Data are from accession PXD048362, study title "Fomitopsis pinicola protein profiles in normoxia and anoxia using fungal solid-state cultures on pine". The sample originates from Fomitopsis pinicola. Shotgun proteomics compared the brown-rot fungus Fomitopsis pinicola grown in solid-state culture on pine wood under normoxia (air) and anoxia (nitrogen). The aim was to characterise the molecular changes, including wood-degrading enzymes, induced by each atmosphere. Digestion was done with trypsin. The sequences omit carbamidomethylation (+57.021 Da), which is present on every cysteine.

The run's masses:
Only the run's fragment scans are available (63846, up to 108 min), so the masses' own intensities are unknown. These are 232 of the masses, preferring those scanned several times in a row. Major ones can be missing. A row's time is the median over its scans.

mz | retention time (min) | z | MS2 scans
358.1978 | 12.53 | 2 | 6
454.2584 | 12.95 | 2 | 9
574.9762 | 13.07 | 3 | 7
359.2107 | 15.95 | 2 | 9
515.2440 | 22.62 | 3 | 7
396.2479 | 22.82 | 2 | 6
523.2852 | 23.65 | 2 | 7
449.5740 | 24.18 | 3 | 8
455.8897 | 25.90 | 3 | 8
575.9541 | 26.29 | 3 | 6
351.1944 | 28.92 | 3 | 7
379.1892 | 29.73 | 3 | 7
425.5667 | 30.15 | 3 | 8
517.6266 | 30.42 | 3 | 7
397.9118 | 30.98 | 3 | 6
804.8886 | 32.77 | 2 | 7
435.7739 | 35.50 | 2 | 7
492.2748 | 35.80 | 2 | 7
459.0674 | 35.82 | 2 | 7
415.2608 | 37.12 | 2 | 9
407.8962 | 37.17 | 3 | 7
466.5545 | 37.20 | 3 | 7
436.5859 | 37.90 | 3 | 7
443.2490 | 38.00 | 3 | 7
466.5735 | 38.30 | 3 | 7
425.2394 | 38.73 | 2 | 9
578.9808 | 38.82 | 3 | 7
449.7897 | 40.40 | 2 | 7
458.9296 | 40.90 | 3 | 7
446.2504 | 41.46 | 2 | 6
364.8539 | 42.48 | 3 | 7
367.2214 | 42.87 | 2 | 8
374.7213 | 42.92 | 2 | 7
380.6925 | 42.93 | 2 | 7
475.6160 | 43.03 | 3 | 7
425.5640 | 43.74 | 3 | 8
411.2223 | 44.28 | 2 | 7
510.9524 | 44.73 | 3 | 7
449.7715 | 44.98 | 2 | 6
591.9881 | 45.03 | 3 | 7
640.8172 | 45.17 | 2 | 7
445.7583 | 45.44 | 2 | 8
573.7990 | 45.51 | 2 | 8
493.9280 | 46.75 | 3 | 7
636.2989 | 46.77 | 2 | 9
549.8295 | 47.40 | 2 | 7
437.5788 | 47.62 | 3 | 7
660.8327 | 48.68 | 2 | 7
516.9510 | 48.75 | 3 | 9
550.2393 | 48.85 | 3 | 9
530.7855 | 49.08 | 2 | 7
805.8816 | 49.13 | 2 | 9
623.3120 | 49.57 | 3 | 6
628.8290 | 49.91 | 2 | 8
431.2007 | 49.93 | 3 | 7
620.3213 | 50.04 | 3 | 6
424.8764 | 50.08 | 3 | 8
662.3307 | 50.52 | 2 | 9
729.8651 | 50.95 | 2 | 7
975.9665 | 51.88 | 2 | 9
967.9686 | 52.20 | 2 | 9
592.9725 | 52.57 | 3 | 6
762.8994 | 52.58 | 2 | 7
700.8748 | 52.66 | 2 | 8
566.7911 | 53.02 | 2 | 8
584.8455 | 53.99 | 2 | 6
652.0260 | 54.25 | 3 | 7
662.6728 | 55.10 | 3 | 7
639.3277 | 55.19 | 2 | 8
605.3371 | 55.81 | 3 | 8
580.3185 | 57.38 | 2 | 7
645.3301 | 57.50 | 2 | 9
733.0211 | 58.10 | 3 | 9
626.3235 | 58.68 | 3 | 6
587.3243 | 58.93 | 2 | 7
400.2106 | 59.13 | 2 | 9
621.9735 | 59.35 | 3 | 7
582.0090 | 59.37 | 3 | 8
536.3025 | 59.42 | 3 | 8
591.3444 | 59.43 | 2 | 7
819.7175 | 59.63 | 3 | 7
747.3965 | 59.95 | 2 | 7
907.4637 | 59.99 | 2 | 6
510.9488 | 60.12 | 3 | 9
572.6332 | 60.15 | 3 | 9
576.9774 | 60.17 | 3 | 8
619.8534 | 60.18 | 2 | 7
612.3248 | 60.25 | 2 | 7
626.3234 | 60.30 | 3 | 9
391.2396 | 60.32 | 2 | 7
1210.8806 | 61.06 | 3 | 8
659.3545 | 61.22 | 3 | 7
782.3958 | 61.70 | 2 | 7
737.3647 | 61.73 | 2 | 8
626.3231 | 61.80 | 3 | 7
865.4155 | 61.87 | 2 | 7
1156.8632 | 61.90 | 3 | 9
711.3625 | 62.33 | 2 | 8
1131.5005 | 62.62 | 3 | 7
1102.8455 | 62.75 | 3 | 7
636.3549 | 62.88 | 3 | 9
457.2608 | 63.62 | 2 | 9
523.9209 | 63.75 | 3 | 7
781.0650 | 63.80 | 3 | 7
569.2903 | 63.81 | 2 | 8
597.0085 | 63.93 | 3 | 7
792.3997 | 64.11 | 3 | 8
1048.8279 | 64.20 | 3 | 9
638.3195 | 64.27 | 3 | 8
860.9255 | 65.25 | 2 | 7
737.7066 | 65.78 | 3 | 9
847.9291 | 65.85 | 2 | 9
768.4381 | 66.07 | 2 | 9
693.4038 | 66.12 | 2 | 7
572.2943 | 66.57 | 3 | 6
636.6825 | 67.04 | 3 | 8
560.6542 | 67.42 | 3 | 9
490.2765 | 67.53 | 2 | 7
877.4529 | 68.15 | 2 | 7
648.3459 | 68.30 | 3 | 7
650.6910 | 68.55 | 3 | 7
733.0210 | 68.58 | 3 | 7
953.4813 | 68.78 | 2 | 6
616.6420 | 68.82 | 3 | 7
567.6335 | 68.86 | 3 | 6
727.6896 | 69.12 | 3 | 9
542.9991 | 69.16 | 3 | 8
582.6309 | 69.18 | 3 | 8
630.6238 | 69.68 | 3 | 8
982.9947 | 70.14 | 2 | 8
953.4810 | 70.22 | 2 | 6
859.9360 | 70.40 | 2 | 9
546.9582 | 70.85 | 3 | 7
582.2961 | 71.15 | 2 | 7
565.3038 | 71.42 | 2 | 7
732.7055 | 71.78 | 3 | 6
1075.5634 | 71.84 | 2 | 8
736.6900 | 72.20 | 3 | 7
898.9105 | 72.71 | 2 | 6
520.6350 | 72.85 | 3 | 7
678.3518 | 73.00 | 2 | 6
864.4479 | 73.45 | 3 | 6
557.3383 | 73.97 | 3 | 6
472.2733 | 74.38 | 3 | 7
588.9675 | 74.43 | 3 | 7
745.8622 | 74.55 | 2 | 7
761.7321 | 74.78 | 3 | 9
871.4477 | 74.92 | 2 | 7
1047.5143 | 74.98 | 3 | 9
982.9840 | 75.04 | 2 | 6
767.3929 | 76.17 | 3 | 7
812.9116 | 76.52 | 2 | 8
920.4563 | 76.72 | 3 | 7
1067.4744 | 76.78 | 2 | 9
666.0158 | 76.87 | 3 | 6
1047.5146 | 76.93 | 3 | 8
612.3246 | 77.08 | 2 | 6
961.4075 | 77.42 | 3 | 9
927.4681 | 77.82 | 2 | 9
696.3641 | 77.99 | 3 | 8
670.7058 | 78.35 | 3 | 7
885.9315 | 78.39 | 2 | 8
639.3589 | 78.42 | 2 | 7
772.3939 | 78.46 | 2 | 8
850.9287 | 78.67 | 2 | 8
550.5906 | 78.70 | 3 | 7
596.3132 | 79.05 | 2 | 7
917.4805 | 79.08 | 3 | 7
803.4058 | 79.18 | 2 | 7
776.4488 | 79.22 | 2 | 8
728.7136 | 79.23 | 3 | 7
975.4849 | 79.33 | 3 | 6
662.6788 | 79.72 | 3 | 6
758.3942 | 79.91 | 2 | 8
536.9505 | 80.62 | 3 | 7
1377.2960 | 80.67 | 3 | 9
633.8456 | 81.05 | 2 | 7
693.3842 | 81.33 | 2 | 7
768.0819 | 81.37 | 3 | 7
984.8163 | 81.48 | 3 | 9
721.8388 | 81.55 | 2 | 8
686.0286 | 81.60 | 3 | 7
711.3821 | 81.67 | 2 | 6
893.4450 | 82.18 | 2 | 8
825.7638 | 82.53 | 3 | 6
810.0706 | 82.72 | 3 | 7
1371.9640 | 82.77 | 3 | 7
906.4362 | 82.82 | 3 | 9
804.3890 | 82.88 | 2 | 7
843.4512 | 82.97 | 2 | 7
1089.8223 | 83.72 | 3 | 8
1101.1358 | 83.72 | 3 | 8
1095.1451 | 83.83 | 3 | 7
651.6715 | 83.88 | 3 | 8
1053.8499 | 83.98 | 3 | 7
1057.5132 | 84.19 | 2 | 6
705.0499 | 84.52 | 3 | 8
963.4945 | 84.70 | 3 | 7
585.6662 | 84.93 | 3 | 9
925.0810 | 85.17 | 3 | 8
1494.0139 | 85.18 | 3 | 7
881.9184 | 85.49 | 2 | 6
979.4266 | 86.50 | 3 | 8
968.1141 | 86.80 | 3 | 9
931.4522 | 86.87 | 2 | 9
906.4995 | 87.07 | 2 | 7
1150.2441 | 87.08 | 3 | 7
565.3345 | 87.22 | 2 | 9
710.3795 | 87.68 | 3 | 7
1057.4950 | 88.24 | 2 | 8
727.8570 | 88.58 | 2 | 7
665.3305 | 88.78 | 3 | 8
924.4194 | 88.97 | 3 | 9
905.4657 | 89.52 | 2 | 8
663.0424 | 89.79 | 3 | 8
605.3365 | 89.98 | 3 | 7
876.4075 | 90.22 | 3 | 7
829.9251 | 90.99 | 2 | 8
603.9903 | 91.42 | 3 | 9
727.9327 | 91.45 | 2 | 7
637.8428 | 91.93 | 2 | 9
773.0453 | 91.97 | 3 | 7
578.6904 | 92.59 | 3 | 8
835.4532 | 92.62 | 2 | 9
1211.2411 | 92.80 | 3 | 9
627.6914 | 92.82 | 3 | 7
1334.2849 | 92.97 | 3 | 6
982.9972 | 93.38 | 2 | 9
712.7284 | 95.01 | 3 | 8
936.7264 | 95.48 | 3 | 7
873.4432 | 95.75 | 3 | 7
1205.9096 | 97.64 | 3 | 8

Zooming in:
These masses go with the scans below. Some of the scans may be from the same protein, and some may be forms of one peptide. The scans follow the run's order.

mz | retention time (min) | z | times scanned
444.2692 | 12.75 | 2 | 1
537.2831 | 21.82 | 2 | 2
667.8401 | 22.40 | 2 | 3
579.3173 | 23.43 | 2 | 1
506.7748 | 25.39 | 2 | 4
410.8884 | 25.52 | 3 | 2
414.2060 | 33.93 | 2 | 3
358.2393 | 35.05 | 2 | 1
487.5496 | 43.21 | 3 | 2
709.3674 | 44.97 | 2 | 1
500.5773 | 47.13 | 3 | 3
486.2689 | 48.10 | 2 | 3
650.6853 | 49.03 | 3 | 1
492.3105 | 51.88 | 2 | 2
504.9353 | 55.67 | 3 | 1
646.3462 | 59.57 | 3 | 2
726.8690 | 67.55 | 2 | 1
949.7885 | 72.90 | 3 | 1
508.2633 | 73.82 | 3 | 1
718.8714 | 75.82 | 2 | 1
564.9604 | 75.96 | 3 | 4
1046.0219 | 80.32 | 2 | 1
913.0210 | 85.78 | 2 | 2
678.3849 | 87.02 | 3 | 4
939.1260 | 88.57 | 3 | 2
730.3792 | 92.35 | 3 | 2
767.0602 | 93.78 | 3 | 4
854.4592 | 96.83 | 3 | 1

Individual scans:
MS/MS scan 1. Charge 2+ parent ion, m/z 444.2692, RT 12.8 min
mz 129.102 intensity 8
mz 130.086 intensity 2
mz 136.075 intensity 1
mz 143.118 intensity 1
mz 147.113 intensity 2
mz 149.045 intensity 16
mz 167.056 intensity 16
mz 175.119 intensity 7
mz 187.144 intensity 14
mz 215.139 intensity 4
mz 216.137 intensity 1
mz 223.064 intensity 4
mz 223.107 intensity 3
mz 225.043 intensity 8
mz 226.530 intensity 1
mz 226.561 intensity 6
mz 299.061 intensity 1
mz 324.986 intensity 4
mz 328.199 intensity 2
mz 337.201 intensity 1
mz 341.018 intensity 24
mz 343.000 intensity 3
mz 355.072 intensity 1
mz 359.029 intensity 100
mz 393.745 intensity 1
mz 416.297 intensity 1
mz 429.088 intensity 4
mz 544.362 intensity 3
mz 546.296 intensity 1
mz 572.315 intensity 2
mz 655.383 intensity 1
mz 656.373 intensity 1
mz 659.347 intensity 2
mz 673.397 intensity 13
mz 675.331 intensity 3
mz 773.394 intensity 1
Candidates:
- TLEQIKR: 0.98
Matched peaks:
* 175.119 = y1
* 187.144 = a2
* 215.139 = b2
* 328.199 = y5-H2O^2+
* 337.201 = y5^2+
* 393.745 = y6^2+
* 416.297 = y3
* 544.362 = y4
* 655.383 = y5-H2O
* 656.373 = y5-NH3
* 673.397 = y5

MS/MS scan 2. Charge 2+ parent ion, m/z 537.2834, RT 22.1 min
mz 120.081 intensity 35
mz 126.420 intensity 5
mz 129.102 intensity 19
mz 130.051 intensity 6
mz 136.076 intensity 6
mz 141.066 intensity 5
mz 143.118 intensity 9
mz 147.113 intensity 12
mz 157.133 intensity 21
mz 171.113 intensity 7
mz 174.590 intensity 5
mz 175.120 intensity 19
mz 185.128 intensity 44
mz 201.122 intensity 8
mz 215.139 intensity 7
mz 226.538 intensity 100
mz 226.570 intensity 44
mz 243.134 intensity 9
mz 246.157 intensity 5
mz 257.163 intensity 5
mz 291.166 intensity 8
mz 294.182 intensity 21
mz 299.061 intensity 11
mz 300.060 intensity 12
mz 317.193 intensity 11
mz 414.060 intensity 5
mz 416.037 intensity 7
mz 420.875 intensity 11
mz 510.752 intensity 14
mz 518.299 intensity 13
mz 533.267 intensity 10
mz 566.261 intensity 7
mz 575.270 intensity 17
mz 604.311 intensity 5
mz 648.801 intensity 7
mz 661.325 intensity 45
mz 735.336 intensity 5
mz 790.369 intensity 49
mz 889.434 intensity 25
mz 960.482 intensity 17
Candidates:
- IAVEGATDAAR: 0.99
Matched peaks:
* 157.133 = a2
* 175.120 = y1
* 185.128 = b2
* 246.157 = y2
* 317.193 = y3
* 533.267 = y5
* 604.311 = y6
* 661.325 = y7
* 790.369 = y8
* 889.434 = y9
* 960.482 = y10

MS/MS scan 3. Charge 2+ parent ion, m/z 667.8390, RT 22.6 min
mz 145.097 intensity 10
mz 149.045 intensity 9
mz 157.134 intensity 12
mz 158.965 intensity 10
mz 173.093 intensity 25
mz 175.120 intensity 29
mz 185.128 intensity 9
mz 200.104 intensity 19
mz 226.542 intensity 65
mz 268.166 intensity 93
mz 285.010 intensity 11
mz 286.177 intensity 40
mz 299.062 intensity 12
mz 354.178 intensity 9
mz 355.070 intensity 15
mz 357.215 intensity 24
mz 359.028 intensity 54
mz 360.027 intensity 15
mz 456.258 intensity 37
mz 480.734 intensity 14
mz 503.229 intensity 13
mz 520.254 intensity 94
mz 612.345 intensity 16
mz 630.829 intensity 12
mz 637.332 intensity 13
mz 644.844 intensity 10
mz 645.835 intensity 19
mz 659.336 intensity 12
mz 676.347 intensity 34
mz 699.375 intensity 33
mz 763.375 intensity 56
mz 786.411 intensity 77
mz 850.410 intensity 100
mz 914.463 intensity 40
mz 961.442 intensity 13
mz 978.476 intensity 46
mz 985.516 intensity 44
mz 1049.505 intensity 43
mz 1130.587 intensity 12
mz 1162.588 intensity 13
Candidates:
- ATIAQSSGVPM[Oxidation]TR: 0.99
Matched peaks:
* 145.097 = a2
* 157.134 = int(IA-CO)
* 173.093 = b2
* 175.120 = y1
* 185.128 = int(IA)
* 200.104 = int(AQ)
* 268.166 = b3-H2O
* 286.177 = b3
* 357.215 = b4
* 456.258 = y4-CH4SO
* 480.734 = y9-H2O^2+
* 503.229 = y4-NH3
* 520.254 = y4
* 612.345 = y6-CH4SO
* 659.336 = b7
* 676.347 = y6
* 699.375 = y7-CH4SO
* 763.375 = y7
* 786.411 = y8-CH4SO
* 850.410 = y8
* 961.442 = y9-NH3
* 978.476 = y9
* 1049.505 = y10
* 1162.588 = y11

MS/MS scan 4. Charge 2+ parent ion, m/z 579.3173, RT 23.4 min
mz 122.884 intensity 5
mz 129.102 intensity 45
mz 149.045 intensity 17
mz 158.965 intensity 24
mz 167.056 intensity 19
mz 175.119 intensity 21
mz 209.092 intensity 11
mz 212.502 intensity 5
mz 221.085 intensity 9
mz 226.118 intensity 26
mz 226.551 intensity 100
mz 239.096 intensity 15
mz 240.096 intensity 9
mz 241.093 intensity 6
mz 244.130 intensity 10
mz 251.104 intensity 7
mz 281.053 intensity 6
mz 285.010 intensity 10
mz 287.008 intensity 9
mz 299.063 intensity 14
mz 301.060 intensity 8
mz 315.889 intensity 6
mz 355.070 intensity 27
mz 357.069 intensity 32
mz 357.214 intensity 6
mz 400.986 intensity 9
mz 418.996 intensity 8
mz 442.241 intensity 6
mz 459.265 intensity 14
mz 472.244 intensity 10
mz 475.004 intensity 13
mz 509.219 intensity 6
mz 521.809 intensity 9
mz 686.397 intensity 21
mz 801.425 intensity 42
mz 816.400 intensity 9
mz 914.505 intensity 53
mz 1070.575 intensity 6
Candidates:
- DKLDNIQGVR: 0.99
Matched peaks:
* 175.119 = y1
* 226.118 = b2-H2O
* 244.130 = b2
* 357.214 = b3
* 442.241 = y4-NH3
* 459.265 = y4
* 472.244 = b4
* 521.809 = y9^2+
* 686.397 = y6
* 801.425 = y7
* 914.505 = y8

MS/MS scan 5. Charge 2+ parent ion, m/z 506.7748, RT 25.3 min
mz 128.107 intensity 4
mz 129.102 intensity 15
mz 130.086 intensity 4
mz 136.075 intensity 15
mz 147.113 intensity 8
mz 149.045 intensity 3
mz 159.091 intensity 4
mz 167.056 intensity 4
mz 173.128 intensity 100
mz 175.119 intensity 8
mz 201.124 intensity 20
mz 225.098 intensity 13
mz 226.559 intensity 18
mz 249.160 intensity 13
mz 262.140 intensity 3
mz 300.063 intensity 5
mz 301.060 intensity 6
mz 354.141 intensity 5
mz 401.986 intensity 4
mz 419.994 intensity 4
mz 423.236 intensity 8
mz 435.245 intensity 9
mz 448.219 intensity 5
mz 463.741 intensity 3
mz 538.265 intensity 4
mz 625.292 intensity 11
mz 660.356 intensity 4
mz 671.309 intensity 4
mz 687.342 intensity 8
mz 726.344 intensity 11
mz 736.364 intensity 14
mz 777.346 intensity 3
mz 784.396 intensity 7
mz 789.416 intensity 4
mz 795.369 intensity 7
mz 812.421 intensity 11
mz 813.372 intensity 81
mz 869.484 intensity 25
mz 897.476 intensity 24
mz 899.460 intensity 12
Candidates:
- LSSNREPLP: 0.99
Matched peaks:
* 173.128 = a2
* 201.124 = b2
* 687.342 = b6
* 784.396 = b7
* 812.421 = y7
* 869.484 = a8
* 897.476 = b8
* 899.460 = y8
Likely interfering peptide: TVSTSDFTR/2 at m/z 507.25, with y1 175.119, y3 423.236, y4 538.265, y5 625.292, y6 726.344, y7 813.372

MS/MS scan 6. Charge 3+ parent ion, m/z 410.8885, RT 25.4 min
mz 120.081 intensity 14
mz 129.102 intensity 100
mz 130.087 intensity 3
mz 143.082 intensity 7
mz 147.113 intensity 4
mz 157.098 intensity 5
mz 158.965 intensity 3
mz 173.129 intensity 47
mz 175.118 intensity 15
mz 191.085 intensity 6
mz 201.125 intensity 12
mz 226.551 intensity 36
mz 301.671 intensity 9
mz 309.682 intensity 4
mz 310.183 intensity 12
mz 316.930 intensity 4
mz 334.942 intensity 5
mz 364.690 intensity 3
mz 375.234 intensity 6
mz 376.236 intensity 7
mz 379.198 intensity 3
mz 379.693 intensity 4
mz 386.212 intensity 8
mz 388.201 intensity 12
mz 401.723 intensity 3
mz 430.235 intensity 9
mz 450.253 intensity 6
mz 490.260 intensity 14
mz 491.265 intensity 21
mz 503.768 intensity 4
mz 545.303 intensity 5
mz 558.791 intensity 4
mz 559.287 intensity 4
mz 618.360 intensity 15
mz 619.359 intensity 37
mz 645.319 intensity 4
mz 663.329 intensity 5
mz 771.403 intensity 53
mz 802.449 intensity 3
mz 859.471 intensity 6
Candidates:
- ISMKPEELQR: 0.99
Matched peaks:
* 173.129 = a2
* 175.118 = y1
* 201.125 = b2
* 450.253 = y7^2+
* 545.303 = y4
* 559.287 = y9^2+
* 771.403 = y6

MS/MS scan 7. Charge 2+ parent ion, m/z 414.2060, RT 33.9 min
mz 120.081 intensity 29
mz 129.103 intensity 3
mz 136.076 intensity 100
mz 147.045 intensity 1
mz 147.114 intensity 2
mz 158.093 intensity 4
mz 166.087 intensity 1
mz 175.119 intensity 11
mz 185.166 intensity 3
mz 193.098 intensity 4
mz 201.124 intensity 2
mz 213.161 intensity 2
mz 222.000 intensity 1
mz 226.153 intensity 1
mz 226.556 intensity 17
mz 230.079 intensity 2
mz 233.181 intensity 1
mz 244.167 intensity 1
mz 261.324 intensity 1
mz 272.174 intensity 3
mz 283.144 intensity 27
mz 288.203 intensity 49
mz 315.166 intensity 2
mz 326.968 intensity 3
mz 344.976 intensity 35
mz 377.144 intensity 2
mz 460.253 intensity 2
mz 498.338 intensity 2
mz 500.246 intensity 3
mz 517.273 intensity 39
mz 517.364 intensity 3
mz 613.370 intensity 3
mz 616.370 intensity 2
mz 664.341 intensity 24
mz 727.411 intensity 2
Candidates:
- YFGGDLR: 0.99
Matched peaks:
* 120.081 = F immonium
* 136.076 = Y immonium
* 158.093 = y1-NH3
* 175.119 = y1
* 230.079 = int(GGD)
* 283.144 = a2
* 288.203 = y2
* 377.144 = int(FGGD)
* 460.253 = y4
* 500.246 = y5-NH3
* 517.273 = y5
* 664.341 = y6

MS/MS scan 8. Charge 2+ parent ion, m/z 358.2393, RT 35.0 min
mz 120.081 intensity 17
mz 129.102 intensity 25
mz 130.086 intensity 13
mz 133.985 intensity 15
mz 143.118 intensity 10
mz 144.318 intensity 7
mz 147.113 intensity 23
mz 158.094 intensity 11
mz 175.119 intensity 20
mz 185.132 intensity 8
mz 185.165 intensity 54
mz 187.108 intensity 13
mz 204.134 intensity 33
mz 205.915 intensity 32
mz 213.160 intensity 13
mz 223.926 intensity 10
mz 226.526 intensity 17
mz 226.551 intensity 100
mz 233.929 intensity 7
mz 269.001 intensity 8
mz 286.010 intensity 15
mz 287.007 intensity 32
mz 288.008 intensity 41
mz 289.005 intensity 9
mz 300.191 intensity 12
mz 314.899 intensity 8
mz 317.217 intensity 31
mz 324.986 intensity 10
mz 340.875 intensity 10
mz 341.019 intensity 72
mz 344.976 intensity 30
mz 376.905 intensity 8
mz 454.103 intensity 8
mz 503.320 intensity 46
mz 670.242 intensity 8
Candidates:
- VLSVLGK: 0.98
Matched peaks:
* 129.102 = y1-H2O
* 130.086 = y1-NH3
* 147.113 = y1
* 185.165 = a2
* 187.108 = y2-NH3
* 204.134 = y2
* 213.160 = b2
* 300.191 = b3
* 317.217 = y3
* 503.320 = y5

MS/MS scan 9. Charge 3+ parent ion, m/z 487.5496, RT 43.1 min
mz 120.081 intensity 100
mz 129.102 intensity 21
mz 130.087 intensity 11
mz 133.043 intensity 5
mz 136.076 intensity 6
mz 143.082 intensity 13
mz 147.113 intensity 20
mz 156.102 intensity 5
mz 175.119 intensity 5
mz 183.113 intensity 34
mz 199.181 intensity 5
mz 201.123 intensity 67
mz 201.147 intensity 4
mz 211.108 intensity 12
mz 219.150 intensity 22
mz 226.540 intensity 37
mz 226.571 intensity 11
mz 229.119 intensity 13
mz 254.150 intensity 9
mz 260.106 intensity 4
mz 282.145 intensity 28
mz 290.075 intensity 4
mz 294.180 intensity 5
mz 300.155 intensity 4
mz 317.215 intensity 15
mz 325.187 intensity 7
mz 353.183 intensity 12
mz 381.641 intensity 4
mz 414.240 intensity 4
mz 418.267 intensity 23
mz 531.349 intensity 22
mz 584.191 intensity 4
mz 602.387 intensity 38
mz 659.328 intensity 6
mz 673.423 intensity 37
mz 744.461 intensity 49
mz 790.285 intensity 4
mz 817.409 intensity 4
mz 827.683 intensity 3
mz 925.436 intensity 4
Candidates:
- FVCEEHYAMFK: 0.75
Matched peaks:
* 120.081 = F immonium
* 129.102 = y1-H2O
* 130.087 = y1-NH3
* 133.043 = C(cam) immonium
* 136.076 = Y immonium
* 147.113 = y1
* 219.150 = a2
* 294.180 = y2
* 659.328 = y5
* 925.436 = y7
Likely interfering peptide: EVAAALTGLK/2 at m/z 486.79, with b2 229.119, b3 300.155, y4 418.267, y5 531.349, y6 602.387, y7 673.423, y8 744.461

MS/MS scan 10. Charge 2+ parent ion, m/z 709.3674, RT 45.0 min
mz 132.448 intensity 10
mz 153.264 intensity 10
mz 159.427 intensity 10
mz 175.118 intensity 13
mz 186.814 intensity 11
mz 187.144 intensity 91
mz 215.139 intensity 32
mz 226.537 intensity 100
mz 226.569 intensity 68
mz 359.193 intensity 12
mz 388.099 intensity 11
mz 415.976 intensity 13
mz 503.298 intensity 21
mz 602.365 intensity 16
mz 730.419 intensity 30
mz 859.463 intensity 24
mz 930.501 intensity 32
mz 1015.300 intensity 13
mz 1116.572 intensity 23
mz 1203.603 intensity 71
Candidates:
- TLSGEAEQVSQLR: 0.99
Matched peaks:
* 175.118 = y1
* 187.144 = a2
* 215.139 = b2
* 359.193 = b4
* 503.298 = y4
* 602.365 = y5
* 730.419 = y6
* 859.463 = y7
* 930.501 = y8
* 1116.572 = y10
* 1203.603 = y11

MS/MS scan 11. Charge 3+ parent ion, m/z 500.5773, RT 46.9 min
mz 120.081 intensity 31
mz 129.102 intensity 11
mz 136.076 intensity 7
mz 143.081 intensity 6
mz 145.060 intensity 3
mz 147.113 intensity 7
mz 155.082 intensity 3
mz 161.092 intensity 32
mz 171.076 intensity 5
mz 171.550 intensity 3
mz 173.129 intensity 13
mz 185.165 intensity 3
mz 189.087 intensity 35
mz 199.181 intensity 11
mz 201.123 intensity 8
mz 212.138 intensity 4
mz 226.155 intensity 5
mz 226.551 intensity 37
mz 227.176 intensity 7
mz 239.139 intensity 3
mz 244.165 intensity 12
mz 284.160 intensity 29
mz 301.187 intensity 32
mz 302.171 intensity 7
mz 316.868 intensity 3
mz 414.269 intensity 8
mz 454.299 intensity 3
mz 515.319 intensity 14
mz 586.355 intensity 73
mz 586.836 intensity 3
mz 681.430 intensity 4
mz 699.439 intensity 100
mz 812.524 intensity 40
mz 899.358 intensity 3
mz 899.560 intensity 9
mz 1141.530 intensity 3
Candidates:
- FGPEHEDSFPPIK: 0.80
- FGPEHEDSFPIPK: 0.10
The order of two neighbouring residues is in doubt.
Matched peaks for the leading candidate:
* 120.081 = F immonium
* 129.102 = y1-H2O
* 147.113 = y1
* 301.187 = y5^2+
* 454.299 = y4
* 899.358 = b8
Likely interfering peptide: TSIIATIGPK/2 at m/z 500.81, with b2 189.087, y2 244.165, b3 302.171, y4 414.269, y5 515.319, y6 586.355, y7 699.439, y8 812.524, y9 899.560

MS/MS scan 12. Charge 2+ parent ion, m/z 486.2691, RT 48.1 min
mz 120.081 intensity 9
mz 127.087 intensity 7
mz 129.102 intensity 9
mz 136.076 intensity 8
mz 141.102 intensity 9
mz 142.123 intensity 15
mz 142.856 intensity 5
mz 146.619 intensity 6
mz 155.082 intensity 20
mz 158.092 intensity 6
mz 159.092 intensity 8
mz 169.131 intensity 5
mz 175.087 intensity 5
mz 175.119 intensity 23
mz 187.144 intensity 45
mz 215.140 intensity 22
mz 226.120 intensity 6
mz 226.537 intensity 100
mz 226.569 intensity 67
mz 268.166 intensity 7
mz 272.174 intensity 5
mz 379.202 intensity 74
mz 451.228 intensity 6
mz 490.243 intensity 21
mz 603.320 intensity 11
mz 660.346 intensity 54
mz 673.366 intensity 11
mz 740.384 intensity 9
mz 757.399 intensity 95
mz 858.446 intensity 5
Candidates:
- ITPGLWER: 0.99
Matched peaks:
* 127.087 = int(PG-CO)
* 155.082 = int(PG)
* 158.092 = y1-NH3
* 159.092 = W immonium
* 175.119 = y1
* 187.144 = a2
* 215.140 = b2
* 268.166 = int(PGL)
* 379.202 = y6^2+
* 490.243 = y3
* 603.320 = y4
* 660.346 = y5
* 757.399 = y6
* 858.446 = y7

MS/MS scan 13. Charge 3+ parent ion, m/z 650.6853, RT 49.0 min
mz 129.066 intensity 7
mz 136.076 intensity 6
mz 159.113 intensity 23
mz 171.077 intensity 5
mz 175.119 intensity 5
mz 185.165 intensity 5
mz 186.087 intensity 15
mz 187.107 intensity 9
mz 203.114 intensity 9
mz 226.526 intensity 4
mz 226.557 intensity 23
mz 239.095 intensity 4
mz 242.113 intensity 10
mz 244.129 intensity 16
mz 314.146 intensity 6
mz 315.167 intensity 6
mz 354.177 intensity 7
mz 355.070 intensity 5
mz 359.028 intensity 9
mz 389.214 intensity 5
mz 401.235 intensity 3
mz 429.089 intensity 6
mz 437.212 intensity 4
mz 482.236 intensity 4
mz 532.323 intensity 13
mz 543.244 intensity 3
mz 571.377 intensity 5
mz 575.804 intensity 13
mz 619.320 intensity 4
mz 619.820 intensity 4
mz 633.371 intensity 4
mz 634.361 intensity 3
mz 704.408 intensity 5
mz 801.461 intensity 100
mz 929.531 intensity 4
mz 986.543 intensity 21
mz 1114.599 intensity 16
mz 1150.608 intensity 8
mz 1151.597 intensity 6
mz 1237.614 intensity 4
Candidates:
- STAVGAILSPGGPAHSTLASR: 0.60
Matched peaks:
* 171.077 = b2-H2O
* 175.119 = y1
* 242.113 = b3-H2O
* 575.804 = y12^2+
* 619.320 = y13^2+
* 619.820 = y13^2+ M+1
* 634.361 = y6
* 1150.608 = y12
* 1237.614 = y13
Likely interfering peptide: SVGAGQPATPFLR/2 at m/z 650.85, with b2 187.107, b3 244.129, b4 315.167, y4 532.323, y5 633.371, y6 704.408, y7 801.461, y9 986.543, y11 1114.599

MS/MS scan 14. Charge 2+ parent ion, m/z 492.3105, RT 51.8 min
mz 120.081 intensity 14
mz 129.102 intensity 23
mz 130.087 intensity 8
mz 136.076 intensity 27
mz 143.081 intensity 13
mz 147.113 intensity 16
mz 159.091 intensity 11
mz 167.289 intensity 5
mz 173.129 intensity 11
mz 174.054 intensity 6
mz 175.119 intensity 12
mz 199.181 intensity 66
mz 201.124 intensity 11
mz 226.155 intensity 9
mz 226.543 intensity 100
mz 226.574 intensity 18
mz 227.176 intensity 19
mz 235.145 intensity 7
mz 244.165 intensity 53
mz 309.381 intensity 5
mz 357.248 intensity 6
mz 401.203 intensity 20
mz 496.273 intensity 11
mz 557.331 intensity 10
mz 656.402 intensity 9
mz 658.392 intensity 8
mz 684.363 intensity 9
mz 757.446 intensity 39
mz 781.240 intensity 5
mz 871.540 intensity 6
Candidates:
- ILTVEALPK: 0.99
Matched peaks:
* 129.102 = y1-H2O
* 130.087 = y1-NH3
* 147.113 = y1
* 173.129 = int(TV-CO)
* 199.181 = a2
* 201.124 = int(TV)
* 226.155 = y2-H2O
* 227.176 = b2
* 244.165 = y2
* 357.248 = y3
* 401.203 = int(TVEA)
* 557.331 = y5
* 656.402 = y6
* 757.446 = y7

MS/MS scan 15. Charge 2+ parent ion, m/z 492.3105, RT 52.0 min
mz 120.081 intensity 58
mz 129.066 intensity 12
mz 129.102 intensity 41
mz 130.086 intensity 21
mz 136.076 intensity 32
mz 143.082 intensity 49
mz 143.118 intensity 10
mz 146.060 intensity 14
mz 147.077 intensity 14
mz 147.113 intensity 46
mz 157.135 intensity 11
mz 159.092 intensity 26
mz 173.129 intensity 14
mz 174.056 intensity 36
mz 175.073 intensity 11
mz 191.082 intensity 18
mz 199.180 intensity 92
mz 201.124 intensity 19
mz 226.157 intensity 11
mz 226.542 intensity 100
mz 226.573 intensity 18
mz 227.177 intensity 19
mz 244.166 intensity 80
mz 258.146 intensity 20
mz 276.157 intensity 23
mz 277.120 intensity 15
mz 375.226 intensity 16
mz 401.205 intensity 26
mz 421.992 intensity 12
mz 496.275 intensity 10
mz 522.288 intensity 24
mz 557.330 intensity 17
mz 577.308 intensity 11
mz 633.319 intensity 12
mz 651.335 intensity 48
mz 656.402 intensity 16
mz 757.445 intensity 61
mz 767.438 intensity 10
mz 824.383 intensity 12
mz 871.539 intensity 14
Same precursor as scan 14 and at about the same time. Shared peaks include that scan's b2, y1, y2, y5, y6 and y7.
Candidates:
- ILTVEALPK: 0.99
Matched peaks:
* 129.102 = y1-H2O
* 130.086 = y1-NH3
* 147.113 = y1
* 199.180 = a2
* 226.157 = y2-H2O
* 227.177 = b2
* 244.166 = y2
* 401.205 = int(TVEA)
* 557.330 = y5
* 656.402 = y6
* 757.445 = y7

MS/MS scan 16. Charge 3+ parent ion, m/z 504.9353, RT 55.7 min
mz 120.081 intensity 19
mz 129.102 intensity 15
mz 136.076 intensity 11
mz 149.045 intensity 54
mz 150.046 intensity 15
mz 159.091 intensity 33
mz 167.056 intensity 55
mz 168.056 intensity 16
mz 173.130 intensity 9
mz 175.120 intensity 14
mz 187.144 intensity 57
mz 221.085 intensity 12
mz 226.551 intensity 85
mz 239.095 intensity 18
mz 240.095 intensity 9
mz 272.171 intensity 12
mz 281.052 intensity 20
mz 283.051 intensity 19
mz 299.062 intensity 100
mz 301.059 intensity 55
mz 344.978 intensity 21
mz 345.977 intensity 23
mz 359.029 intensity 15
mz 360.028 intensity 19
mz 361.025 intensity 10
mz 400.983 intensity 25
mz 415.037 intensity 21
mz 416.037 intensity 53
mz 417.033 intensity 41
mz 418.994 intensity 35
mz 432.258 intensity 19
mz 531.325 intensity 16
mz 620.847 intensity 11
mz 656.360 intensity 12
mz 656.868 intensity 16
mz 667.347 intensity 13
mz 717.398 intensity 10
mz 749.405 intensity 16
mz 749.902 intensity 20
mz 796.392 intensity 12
Candidates:
- RNPEVAEWVGSLR: 0.90
Matched peaks:
* 159.091 = W immonium
* 175.120 = y1
* 432.258 = y4
* 531.325 = y5
* 667.347 = b6
* 717.398 = y6
* 796.392 = b7

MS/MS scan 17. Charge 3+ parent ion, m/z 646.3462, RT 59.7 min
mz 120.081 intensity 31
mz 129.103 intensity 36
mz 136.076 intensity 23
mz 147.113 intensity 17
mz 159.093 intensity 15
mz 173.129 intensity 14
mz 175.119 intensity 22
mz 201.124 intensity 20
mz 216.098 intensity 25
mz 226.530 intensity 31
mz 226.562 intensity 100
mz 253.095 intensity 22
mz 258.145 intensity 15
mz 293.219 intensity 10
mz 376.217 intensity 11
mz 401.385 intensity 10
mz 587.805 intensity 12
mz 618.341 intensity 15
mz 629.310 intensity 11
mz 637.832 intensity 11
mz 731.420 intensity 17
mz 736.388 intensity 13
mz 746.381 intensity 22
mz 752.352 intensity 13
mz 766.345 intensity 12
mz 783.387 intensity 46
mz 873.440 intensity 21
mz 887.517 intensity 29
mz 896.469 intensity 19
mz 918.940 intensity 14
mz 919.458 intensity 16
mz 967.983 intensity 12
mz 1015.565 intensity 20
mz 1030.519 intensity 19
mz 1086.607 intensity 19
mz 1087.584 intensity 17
Candidates:
- HDPTVTTVAQGVLEWKR: 0.99
Matched peaks:
* 159.093 = W immonium
* 175.119 = y1
* 253.095 = b2
* 618.341 = y4
* 731.420 = y5
* 752.352 = b7
* 873.440 = b16-NH3^2+
* 887.517 = y7
* 1015.565 = y8
* 1086.607 = y9

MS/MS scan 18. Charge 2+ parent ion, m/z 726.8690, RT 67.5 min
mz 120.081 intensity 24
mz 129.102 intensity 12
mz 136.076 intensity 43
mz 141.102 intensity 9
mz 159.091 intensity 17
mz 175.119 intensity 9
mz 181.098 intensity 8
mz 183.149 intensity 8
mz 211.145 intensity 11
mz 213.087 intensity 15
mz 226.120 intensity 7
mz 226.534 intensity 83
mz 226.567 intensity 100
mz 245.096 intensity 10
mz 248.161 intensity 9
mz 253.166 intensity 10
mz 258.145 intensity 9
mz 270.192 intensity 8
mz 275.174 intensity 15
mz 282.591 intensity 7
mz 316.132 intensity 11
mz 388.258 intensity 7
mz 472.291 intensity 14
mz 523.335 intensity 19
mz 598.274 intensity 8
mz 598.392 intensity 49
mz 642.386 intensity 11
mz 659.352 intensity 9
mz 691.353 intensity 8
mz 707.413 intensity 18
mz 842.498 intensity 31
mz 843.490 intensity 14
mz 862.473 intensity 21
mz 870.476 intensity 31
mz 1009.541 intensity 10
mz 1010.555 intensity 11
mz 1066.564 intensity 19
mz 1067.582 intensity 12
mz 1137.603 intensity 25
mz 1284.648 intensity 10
Candidates:
- APM[Oxidation]AGFGYGLPLSR: 0.99
Matched peaks:
* 120.081 = F immonium
* 136.076 = Y immonium
* 141.102 = a2
* 175.119 = y1
* 316.132 = b3
* 472.291 = y4
* 642.386 = y6
* 659.352 = y13-CH4SO^2+
* 691.353 = y13^2+
* 862.473 = y8
* 1009.541 = y9
* 1066.564 = y10
* 1137.603 = y11
* 1284.648 = y12

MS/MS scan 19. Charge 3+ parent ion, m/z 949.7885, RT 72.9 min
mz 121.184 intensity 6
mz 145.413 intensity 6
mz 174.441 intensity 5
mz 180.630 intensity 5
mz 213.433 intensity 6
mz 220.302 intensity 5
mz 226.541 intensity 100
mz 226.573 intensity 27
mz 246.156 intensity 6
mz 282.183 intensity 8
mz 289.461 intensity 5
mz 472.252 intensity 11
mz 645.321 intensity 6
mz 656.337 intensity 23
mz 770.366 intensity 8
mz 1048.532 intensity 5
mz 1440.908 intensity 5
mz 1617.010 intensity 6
Candidates:
- SGITTNAIAPALIEETNM[Oxidation]M[Oxidation]SNPSPEAR: 0.60
Matched peaks:
* 246.156 = y2
* 282.183 = int(IAP)
* 472.252 = y4
* 645.321 = b7
* 656.337 = y6

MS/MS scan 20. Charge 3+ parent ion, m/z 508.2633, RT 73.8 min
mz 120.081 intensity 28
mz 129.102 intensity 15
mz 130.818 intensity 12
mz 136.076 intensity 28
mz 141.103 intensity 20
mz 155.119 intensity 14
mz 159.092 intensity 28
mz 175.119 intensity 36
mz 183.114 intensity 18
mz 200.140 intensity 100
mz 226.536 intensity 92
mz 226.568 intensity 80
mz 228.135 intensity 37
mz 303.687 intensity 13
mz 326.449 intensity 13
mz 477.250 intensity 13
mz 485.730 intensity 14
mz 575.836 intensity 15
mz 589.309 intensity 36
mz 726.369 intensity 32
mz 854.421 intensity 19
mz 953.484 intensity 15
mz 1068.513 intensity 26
Candidates:
- NINLDVQHWLDR: 0.99
Matched peaks:
* 159.092 = W immonium
* 175.119 = y1
* 200.140 = a2
* 228.135 = b2
* 477.250 = y7^2+
* 589.309 = y4
* 726.369 = y5
* 854.421 = y6
* 953.484 = y7
* 1068.513 = y8

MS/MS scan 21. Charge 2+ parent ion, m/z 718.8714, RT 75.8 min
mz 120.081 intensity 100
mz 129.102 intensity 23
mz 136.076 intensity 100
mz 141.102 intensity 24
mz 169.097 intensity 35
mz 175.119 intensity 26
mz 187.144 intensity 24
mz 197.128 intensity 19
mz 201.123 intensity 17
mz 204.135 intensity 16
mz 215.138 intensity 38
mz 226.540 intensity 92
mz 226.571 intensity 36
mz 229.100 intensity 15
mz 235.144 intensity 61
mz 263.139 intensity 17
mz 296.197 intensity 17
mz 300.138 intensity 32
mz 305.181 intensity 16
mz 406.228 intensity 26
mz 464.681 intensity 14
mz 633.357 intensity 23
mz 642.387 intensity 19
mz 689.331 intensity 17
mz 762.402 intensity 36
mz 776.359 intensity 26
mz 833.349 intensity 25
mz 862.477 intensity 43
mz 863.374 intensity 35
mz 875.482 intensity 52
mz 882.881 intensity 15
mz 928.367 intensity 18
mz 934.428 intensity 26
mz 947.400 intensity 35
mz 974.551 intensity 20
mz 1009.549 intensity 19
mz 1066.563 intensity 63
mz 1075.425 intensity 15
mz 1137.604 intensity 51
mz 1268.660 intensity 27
Relative to scan 18, the neutral mass is about 16.00 Da lighter. Shared peaks include scan 18's y1, y6, y8, y9, y10 and y11. Moved by the same mass: scan 18's b3 to 300.138, y12 to 1268.660.
Candidates:
- APMAGFGYGLPLSR: 0.99
Matched peaks:
* 120.081 = F immonium
* 136.076 = Y immonium
* 141.102 = a2
* 169.097 = b2
* 175.119 = y1
* 201.123 = int(LS)
* 229.100 = int(PM)
* 300.138 = b3
* 642.387 = y6
* 862.477 = y8
* 1009.549 = y9
* 1066.563 = y10
* 1137.604 = y11
* 1268.660 = y12

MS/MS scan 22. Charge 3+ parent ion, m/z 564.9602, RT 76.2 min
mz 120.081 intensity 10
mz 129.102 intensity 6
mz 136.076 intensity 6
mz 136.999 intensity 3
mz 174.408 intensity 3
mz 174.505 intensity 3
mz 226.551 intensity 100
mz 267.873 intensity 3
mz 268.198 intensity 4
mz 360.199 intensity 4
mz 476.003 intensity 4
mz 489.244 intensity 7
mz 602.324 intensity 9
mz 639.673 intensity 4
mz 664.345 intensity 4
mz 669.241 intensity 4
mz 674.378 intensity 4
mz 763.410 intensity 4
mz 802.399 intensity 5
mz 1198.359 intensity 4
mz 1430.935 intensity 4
Candidates:
- ANIHDIVQEAIENAR: 0.90
Matched peaks:
* 360.199 = y3
* 489.244 = y4
* 602.324 = y5
* 664.345 = b6
* 763.410 = b7
* 802.399 = y7

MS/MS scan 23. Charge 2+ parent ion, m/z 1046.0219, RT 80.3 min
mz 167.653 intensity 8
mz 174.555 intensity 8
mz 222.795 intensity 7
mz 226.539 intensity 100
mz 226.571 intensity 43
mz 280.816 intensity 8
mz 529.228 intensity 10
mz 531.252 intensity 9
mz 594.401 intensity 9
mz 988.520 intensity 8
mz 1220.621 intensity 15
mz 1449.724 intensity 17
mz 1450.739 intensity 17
Candidates:
- VGDAADLGTAGITALAYSPN[Deamidated]GR: 0.50
Matched peaks:
* 529.228 = b6
* 531.252 = y5
* 1220.621 = y12
* 1449.724 = y15
* 1450.739 = y15 M+1

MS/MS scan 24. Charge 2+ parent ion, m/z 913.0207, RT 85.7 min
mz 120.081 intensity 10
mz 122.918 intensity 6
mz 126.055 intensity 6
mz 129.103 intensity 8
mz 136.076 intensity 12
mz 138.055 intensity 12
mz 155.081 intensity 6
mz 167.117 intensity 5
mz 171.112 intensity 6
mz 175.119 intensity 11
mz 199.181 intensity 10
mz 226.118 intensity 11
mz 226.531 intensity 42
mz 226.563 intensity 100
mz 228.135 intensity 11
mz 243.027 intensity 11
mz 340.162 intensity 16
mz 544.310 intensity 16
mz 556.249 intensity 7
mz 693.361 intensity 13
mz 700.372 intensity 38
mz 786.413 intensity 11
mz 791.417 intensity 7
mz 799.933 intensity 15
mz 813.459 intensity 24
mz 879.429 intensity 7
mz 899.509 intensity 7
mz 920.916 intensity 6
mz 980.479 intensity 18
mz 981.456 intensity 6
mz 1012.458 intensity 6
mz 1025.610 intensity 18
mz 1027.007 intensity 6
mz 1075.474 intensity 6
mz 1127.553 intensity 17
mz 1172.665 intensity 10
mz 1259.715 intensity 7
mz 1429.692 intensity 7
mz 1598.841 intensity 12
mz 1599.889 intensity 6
Candidates:
- IIPGANSFLVLPNNISR: 0.90
Matched peaks:
* 120.081 = F immonium
* 175.119 = y1
* 199.181 = a2
* 226.118 = int(PGA)
* 340.162 = int(PGAN)
* 700.372 = y6
* 791.417 = y15-NH3^2+
* 799.933 = y15^2+
* 813.459 = y7
* 1025.610 = y9
* 1172.665 = y10
* 1259.715 = y11
* 1598.841 = y15

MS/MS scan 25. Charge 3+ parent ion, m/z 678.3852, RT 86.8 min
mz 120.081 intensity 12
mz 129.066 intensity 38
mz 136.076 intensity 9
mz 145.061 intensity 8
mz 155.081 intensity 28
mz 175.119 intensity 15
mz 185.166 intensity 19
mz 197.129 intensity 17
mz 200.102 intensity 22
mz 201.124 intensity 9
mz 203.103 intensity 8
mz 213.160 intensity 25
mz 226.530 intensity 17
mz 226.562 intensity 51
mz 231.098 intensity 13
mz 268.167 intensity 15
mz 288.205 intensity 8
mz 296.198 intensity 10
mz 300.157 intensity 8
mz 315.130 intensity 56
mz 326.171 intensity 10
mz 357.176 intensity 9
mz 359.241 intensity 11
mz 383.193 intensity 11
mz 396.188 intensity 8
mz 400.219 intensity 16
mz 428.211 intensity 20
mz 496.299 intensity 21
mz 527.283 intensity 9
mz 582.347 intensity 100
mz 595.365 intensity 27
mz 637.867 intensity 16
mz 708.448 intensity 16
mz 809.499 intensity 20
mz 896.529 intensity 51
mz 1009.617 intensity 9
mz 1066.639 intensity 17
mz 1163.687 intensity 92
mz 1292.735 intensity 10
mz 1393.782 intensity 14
Candidates:
- GAADIVLTEPGLSTIVHAIR: 0.99
Matched peaks:
* 129.066 = b2
* 155.081 = int(PG)
* 175.119 = y1
* 185.166 = int(IV-CO)
* 200.102 = b3
* 201.124 = int(LS)
* 203.103 = int(TE-CO)
* 213.160 = int(IV)
* 231.098 = int(TE)
* 268.167 = int(PGL)
* 288.205 = y2
* 300.157 = int(ADI)
* 315.130 = b4
* 359.241 = y3
* 400.219 = a5
* 428.211 = b5
* 496.299 = y4
* 527.283 = b6
* 582.347 = y11^2+
* 595.365 = y5
* 637.867 = y12-H2O^2+
* 708.448 = y6
* 809.499 = y7
* 896.529 = y8
* 1009.617 = y9
* 1066.639 = y10
* 1163.687 = y11
* 1292.735 = y12
* 1393.782 = y13

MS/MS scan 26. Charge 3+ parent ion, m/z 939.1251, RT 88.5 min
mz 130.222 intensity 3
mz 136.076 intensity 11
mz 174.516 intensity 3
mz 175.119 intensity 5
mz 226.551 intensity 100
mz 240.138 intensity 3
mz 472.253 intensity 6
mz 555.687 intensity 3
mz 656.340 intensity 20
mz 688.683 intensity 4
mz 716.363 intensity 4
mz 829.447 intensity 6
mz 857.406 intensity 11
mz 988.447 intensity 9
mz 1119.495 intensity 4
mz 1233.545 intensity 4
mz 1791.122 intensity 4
Candidates:
- SGITTNAIAPALIEETNMMSNPSPEAR: 0.90
Matched peaks:
* 175.119 = y1
* 240.138 = b3-H2O
* 472.253 = y4
* 656.340 = y6
* 829.447 = b9
* 857.406 = y8
* 988.447 = y9
* 1119.495 = y10
* 1233.545 = y11

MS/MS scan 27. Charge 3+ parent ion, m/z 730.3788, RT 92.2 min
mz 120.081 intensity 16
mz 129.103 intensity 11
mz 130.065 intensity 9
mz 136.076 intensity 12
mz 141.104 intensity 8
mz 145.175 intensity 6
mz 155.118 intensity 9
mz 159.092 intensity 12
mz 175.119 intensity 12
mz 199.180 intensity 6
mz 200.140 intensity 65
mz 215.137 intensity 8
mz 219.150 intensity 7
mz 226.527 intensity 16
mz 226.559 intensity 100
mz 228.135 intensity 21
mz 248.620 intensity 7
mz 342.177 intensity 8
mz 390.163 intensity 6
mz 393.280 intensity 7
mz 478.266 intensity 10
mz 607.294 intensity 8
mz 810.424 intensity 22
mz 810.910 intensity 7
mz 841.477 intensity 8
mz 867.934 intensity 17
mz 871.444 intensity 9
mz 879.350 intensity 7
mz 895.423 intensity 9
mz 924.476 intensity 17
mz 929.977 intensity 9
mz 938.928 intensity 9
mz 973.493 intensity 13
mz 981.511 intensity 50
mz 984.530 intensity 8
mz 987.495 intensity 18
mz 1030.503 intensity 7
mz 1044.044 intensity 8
Relative to scan 20, this peptide measures about 666.35 Da heavier. Shared peaks include that scan's b2 and y1. Moved by the same mass, divided by the ion's charge: that scan's y7^2+ to 810.424 (y12^2+ here).
Candidates:
- NINLDVQHWLDRFYLSR: 0.90
Matched peaks:
* 120.081 = F immonium
* 136.076 = Y immonium
* 159.092 = W immonium
* 175.119 = y1
* 200.140 = a2
* 228.135 = b2
* 342.177 = b3
* 810.424 = y12^2+
* 841.477 = y6
* 867.934 = y13^2+
* 924.476 = y14^2+
* 981.511 = y15^2+

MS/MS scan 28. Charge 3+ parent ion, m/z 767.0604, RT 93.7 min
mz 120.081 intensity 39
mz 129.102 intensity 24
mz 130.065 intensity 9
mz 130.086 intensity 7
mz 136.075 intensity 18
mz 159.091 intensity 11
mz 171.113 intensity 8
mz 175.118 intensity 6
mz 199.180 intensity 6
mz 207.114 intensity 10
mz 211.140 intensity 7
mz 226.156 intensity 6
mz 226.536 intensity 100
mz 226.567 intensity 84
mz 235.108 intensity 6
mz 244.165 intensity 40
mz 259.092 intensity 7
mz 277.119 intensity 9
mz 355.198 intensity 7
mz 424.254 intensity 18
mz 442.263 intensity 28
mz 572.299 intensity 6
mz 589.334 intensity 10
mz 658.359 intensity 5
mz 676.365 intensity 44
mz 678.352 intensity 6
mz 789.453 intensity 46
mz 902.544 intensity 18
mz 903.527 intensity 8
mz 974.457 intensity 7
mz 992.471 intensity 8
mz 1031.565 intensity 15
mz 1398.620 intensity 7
Candidates:
- VKEWYAQSFEELISFPTPK: 0.90
Matched peaks:
* 120.081 = F immonium
* 129.102 = y1-H2O
* 130.086 = y1-NH3
* 136.075 = Y immonium
* 159.091 = W immonium
* 207.114 = int(YA-CO)
* 211.140 = b2-NH3
* 226.156 = y2-H2O
* 235.108 = int(YA)
* 244.165 = y2
* 259.092 = int(EE)
* 277.119 = int(FE)
* 424.254 = y4-H2O
* 442.263 = y4
* 572.299 = y5-NH3
* 589.334 = y5
* 658.359 = y6-H2O
* 676.365 = y6
* 789.453 = y7
* 902.544 = y8
* 974.457 = b8-H2O
* 992.471 = b8
* 1031.565 = y9

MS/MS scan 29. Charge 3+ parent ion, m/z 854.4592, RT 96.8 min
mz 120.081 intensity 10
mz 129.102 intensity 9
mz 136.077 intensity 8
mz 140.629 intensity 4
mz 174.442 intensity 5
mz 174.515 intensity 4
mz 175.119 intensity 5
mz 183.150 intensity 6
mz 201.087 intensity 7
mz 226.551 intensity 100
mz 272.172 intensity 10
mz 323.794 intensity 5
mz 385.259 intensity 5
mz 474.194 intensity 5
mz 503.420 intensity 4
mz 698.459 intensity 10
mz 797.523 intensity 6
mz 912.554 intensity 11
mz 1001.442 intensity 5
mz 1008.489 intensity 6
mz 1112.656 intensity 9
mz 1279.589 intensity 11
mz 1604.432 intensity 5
Candidates:
- ANIEHLQSDAAEVASLDVSLLLPR: 0.90
Matched peaks:
* 175.119 = y1
* 272.172 = y2
* 385.259 = y3
* 698.459 = y6
* 797.523 = y7
* 912.554 = y8
* 1008.489 = b9
* 1112.656 = y10
* 1279.589 = b12

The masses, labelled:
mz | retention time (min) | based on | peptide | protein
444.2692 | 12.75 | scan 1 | TLEQIKR | Protein-serine/threonine kinase (S8E1W0)
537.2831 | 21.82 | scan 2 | IAVEGATDAAR | Plasma membrane ATPase (S8FCA1)
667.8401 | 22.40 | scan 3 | ATIAQSSGVPM[Oxidation]TR | Plasma membrane ATPase (S8FCA1)
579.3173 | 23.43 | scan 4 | DKLDNIQGVR | Uncharacterized protein (S8FA39)
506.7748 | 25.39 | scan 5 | LSSNREPLP | Protein-serine/threonine kinase (S8E1W0)
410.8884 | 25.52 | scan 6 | ISMKPEELQR | Plasma membrane ATPase (S8FCA1)
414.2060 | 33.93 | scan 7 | YFGGDLR | Protein-serine/threonine kinase (S8E1W0)
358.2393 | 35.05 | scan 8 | VLSVLGK | Uncharacterized protein (S8FA39)
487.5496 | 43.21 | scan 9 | FVCEEHYAMFK (uncertain) | Protein-serine/threonine kinase (S8E1W0), if the peptide is right
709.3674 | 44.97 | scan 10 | TLSGEAEQVSQLR | Uncharacterized protein (S8E448)
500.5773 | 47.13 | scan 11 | FGPEHEDSFPPIK (uncertain) | Protein-serine/threonine kinase (S8E1W0), if the peptide is right
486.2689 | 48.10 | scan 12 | ITPGLWER | Protein-serine/threonine kinase (S8E1W0)
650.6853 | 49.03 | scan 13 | STAVGAILSPGGPAHSTLASR (uncertain) | Uncharacterized protein (S8FA39), if the peptide is right
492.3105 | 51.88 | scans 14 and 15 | ILTVEALPK | Uncharacterized protein (S8FA39)
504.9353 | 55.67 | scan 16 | RNPEVAEWVGSLR | Uncharacterized protein (S8FA39)
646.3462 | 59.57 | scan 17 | HDPTVTTVAQGVLEWKR | Protein-serine/threonine kinase (S8E1W0)
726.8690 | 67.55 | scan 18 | APM[Oxidation]AGFGYGLPLSR | Protein-serine/threonine kinase (S8E1W0)
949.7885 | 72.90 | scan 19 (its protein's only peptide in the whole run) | SGITTNAIAPALIEETNM[Oxidation]M[Oxidation]SNPSPEAR (uncertain) | 3-oxoacyl-[acyl-carrier-protein] reductase (A0A165TXY3), if the peptide is right (rests on one peptide)
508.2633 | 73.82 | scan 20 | NINLDVQHWLDR | Protein-serine/threonine kinase (S8E1W0)
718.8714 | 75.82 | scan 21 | APMAGFGYGLPLSR | Protein-serine/threonine kinase (S8E1W0)
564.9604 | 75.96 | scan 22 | ANIHDIVQEAIENAR | Protein-serine/threonine kinase (S8E1W0)
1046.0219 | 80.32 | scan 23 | VGDAADLGTAGITALAYSPN[Deamidated]GR (uncertain) | Uncharacterized protein (S8E448), if the peptide is right
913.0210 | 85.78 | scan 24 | IIPGANSFLVLPNNISR | Uncharacterized protein (S8FA39)
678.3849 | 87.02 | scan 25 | GAADIVLTEPGLSTIVHAIR | Plasma membrane ATPase (S8FCA1)
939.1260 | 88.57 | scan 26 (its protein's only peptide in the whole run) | SGITTNAIAPALIEETNMMSNPSPEAR | 3-oxoacyl-[acyl-carrier-protein] reductase (A0A165TXY3) (rests on one peptide)
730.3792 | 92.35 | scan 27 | NINLDVQHWLDRFYLSR | Protein-serine/threonine kinase (S8E1W0)
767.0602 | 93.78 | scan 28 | VKEWYAQSFEELISFPTPK | Protein-serine/threonine kinase (S8E1W0)
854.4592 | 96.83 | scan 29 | ANIEHLQSDAAEVASLDVSLLLPR | Uncharacterized protein (S8FA39)

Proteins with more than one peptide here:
- Scans 1, 5, 7, 12, 17, 18, 20, 21, 22, 27 and 28: 10 peptides of Protein-serine/threonine kinase (FOMPIDRAFT_162408, S8E1W0, Fomitopsis schrenkii). These scans cover residues 4-11, 78-96, 187-193, 195-211, 217-233, 263-277, 393-406, 411-417 and 435-443 of its 443 residues. Scans 9 and 11 may belong here too.
- Scans 2, 3, 6 and 25: 4 peptides of Plasma membrane ATPase (FOMPIDRAFT_1025507, S8FCA1, Fomitopsis schrenkii). These scans cover residues 661-691, 925-937 and 970-979 of its 1001 residues.
- Scans 4, 8, 14, 15, 16, 24 and 29: 6 peptides of Uncharacterized protein (FOMPIDRAFT_141689, S8FA39, Fomitopsis schrenkii). These scans cover residues 356-364, 392-404, 417-426, 607-630, 804-820 and 901-907 of its 912 residues. Scan 13 may belong here too.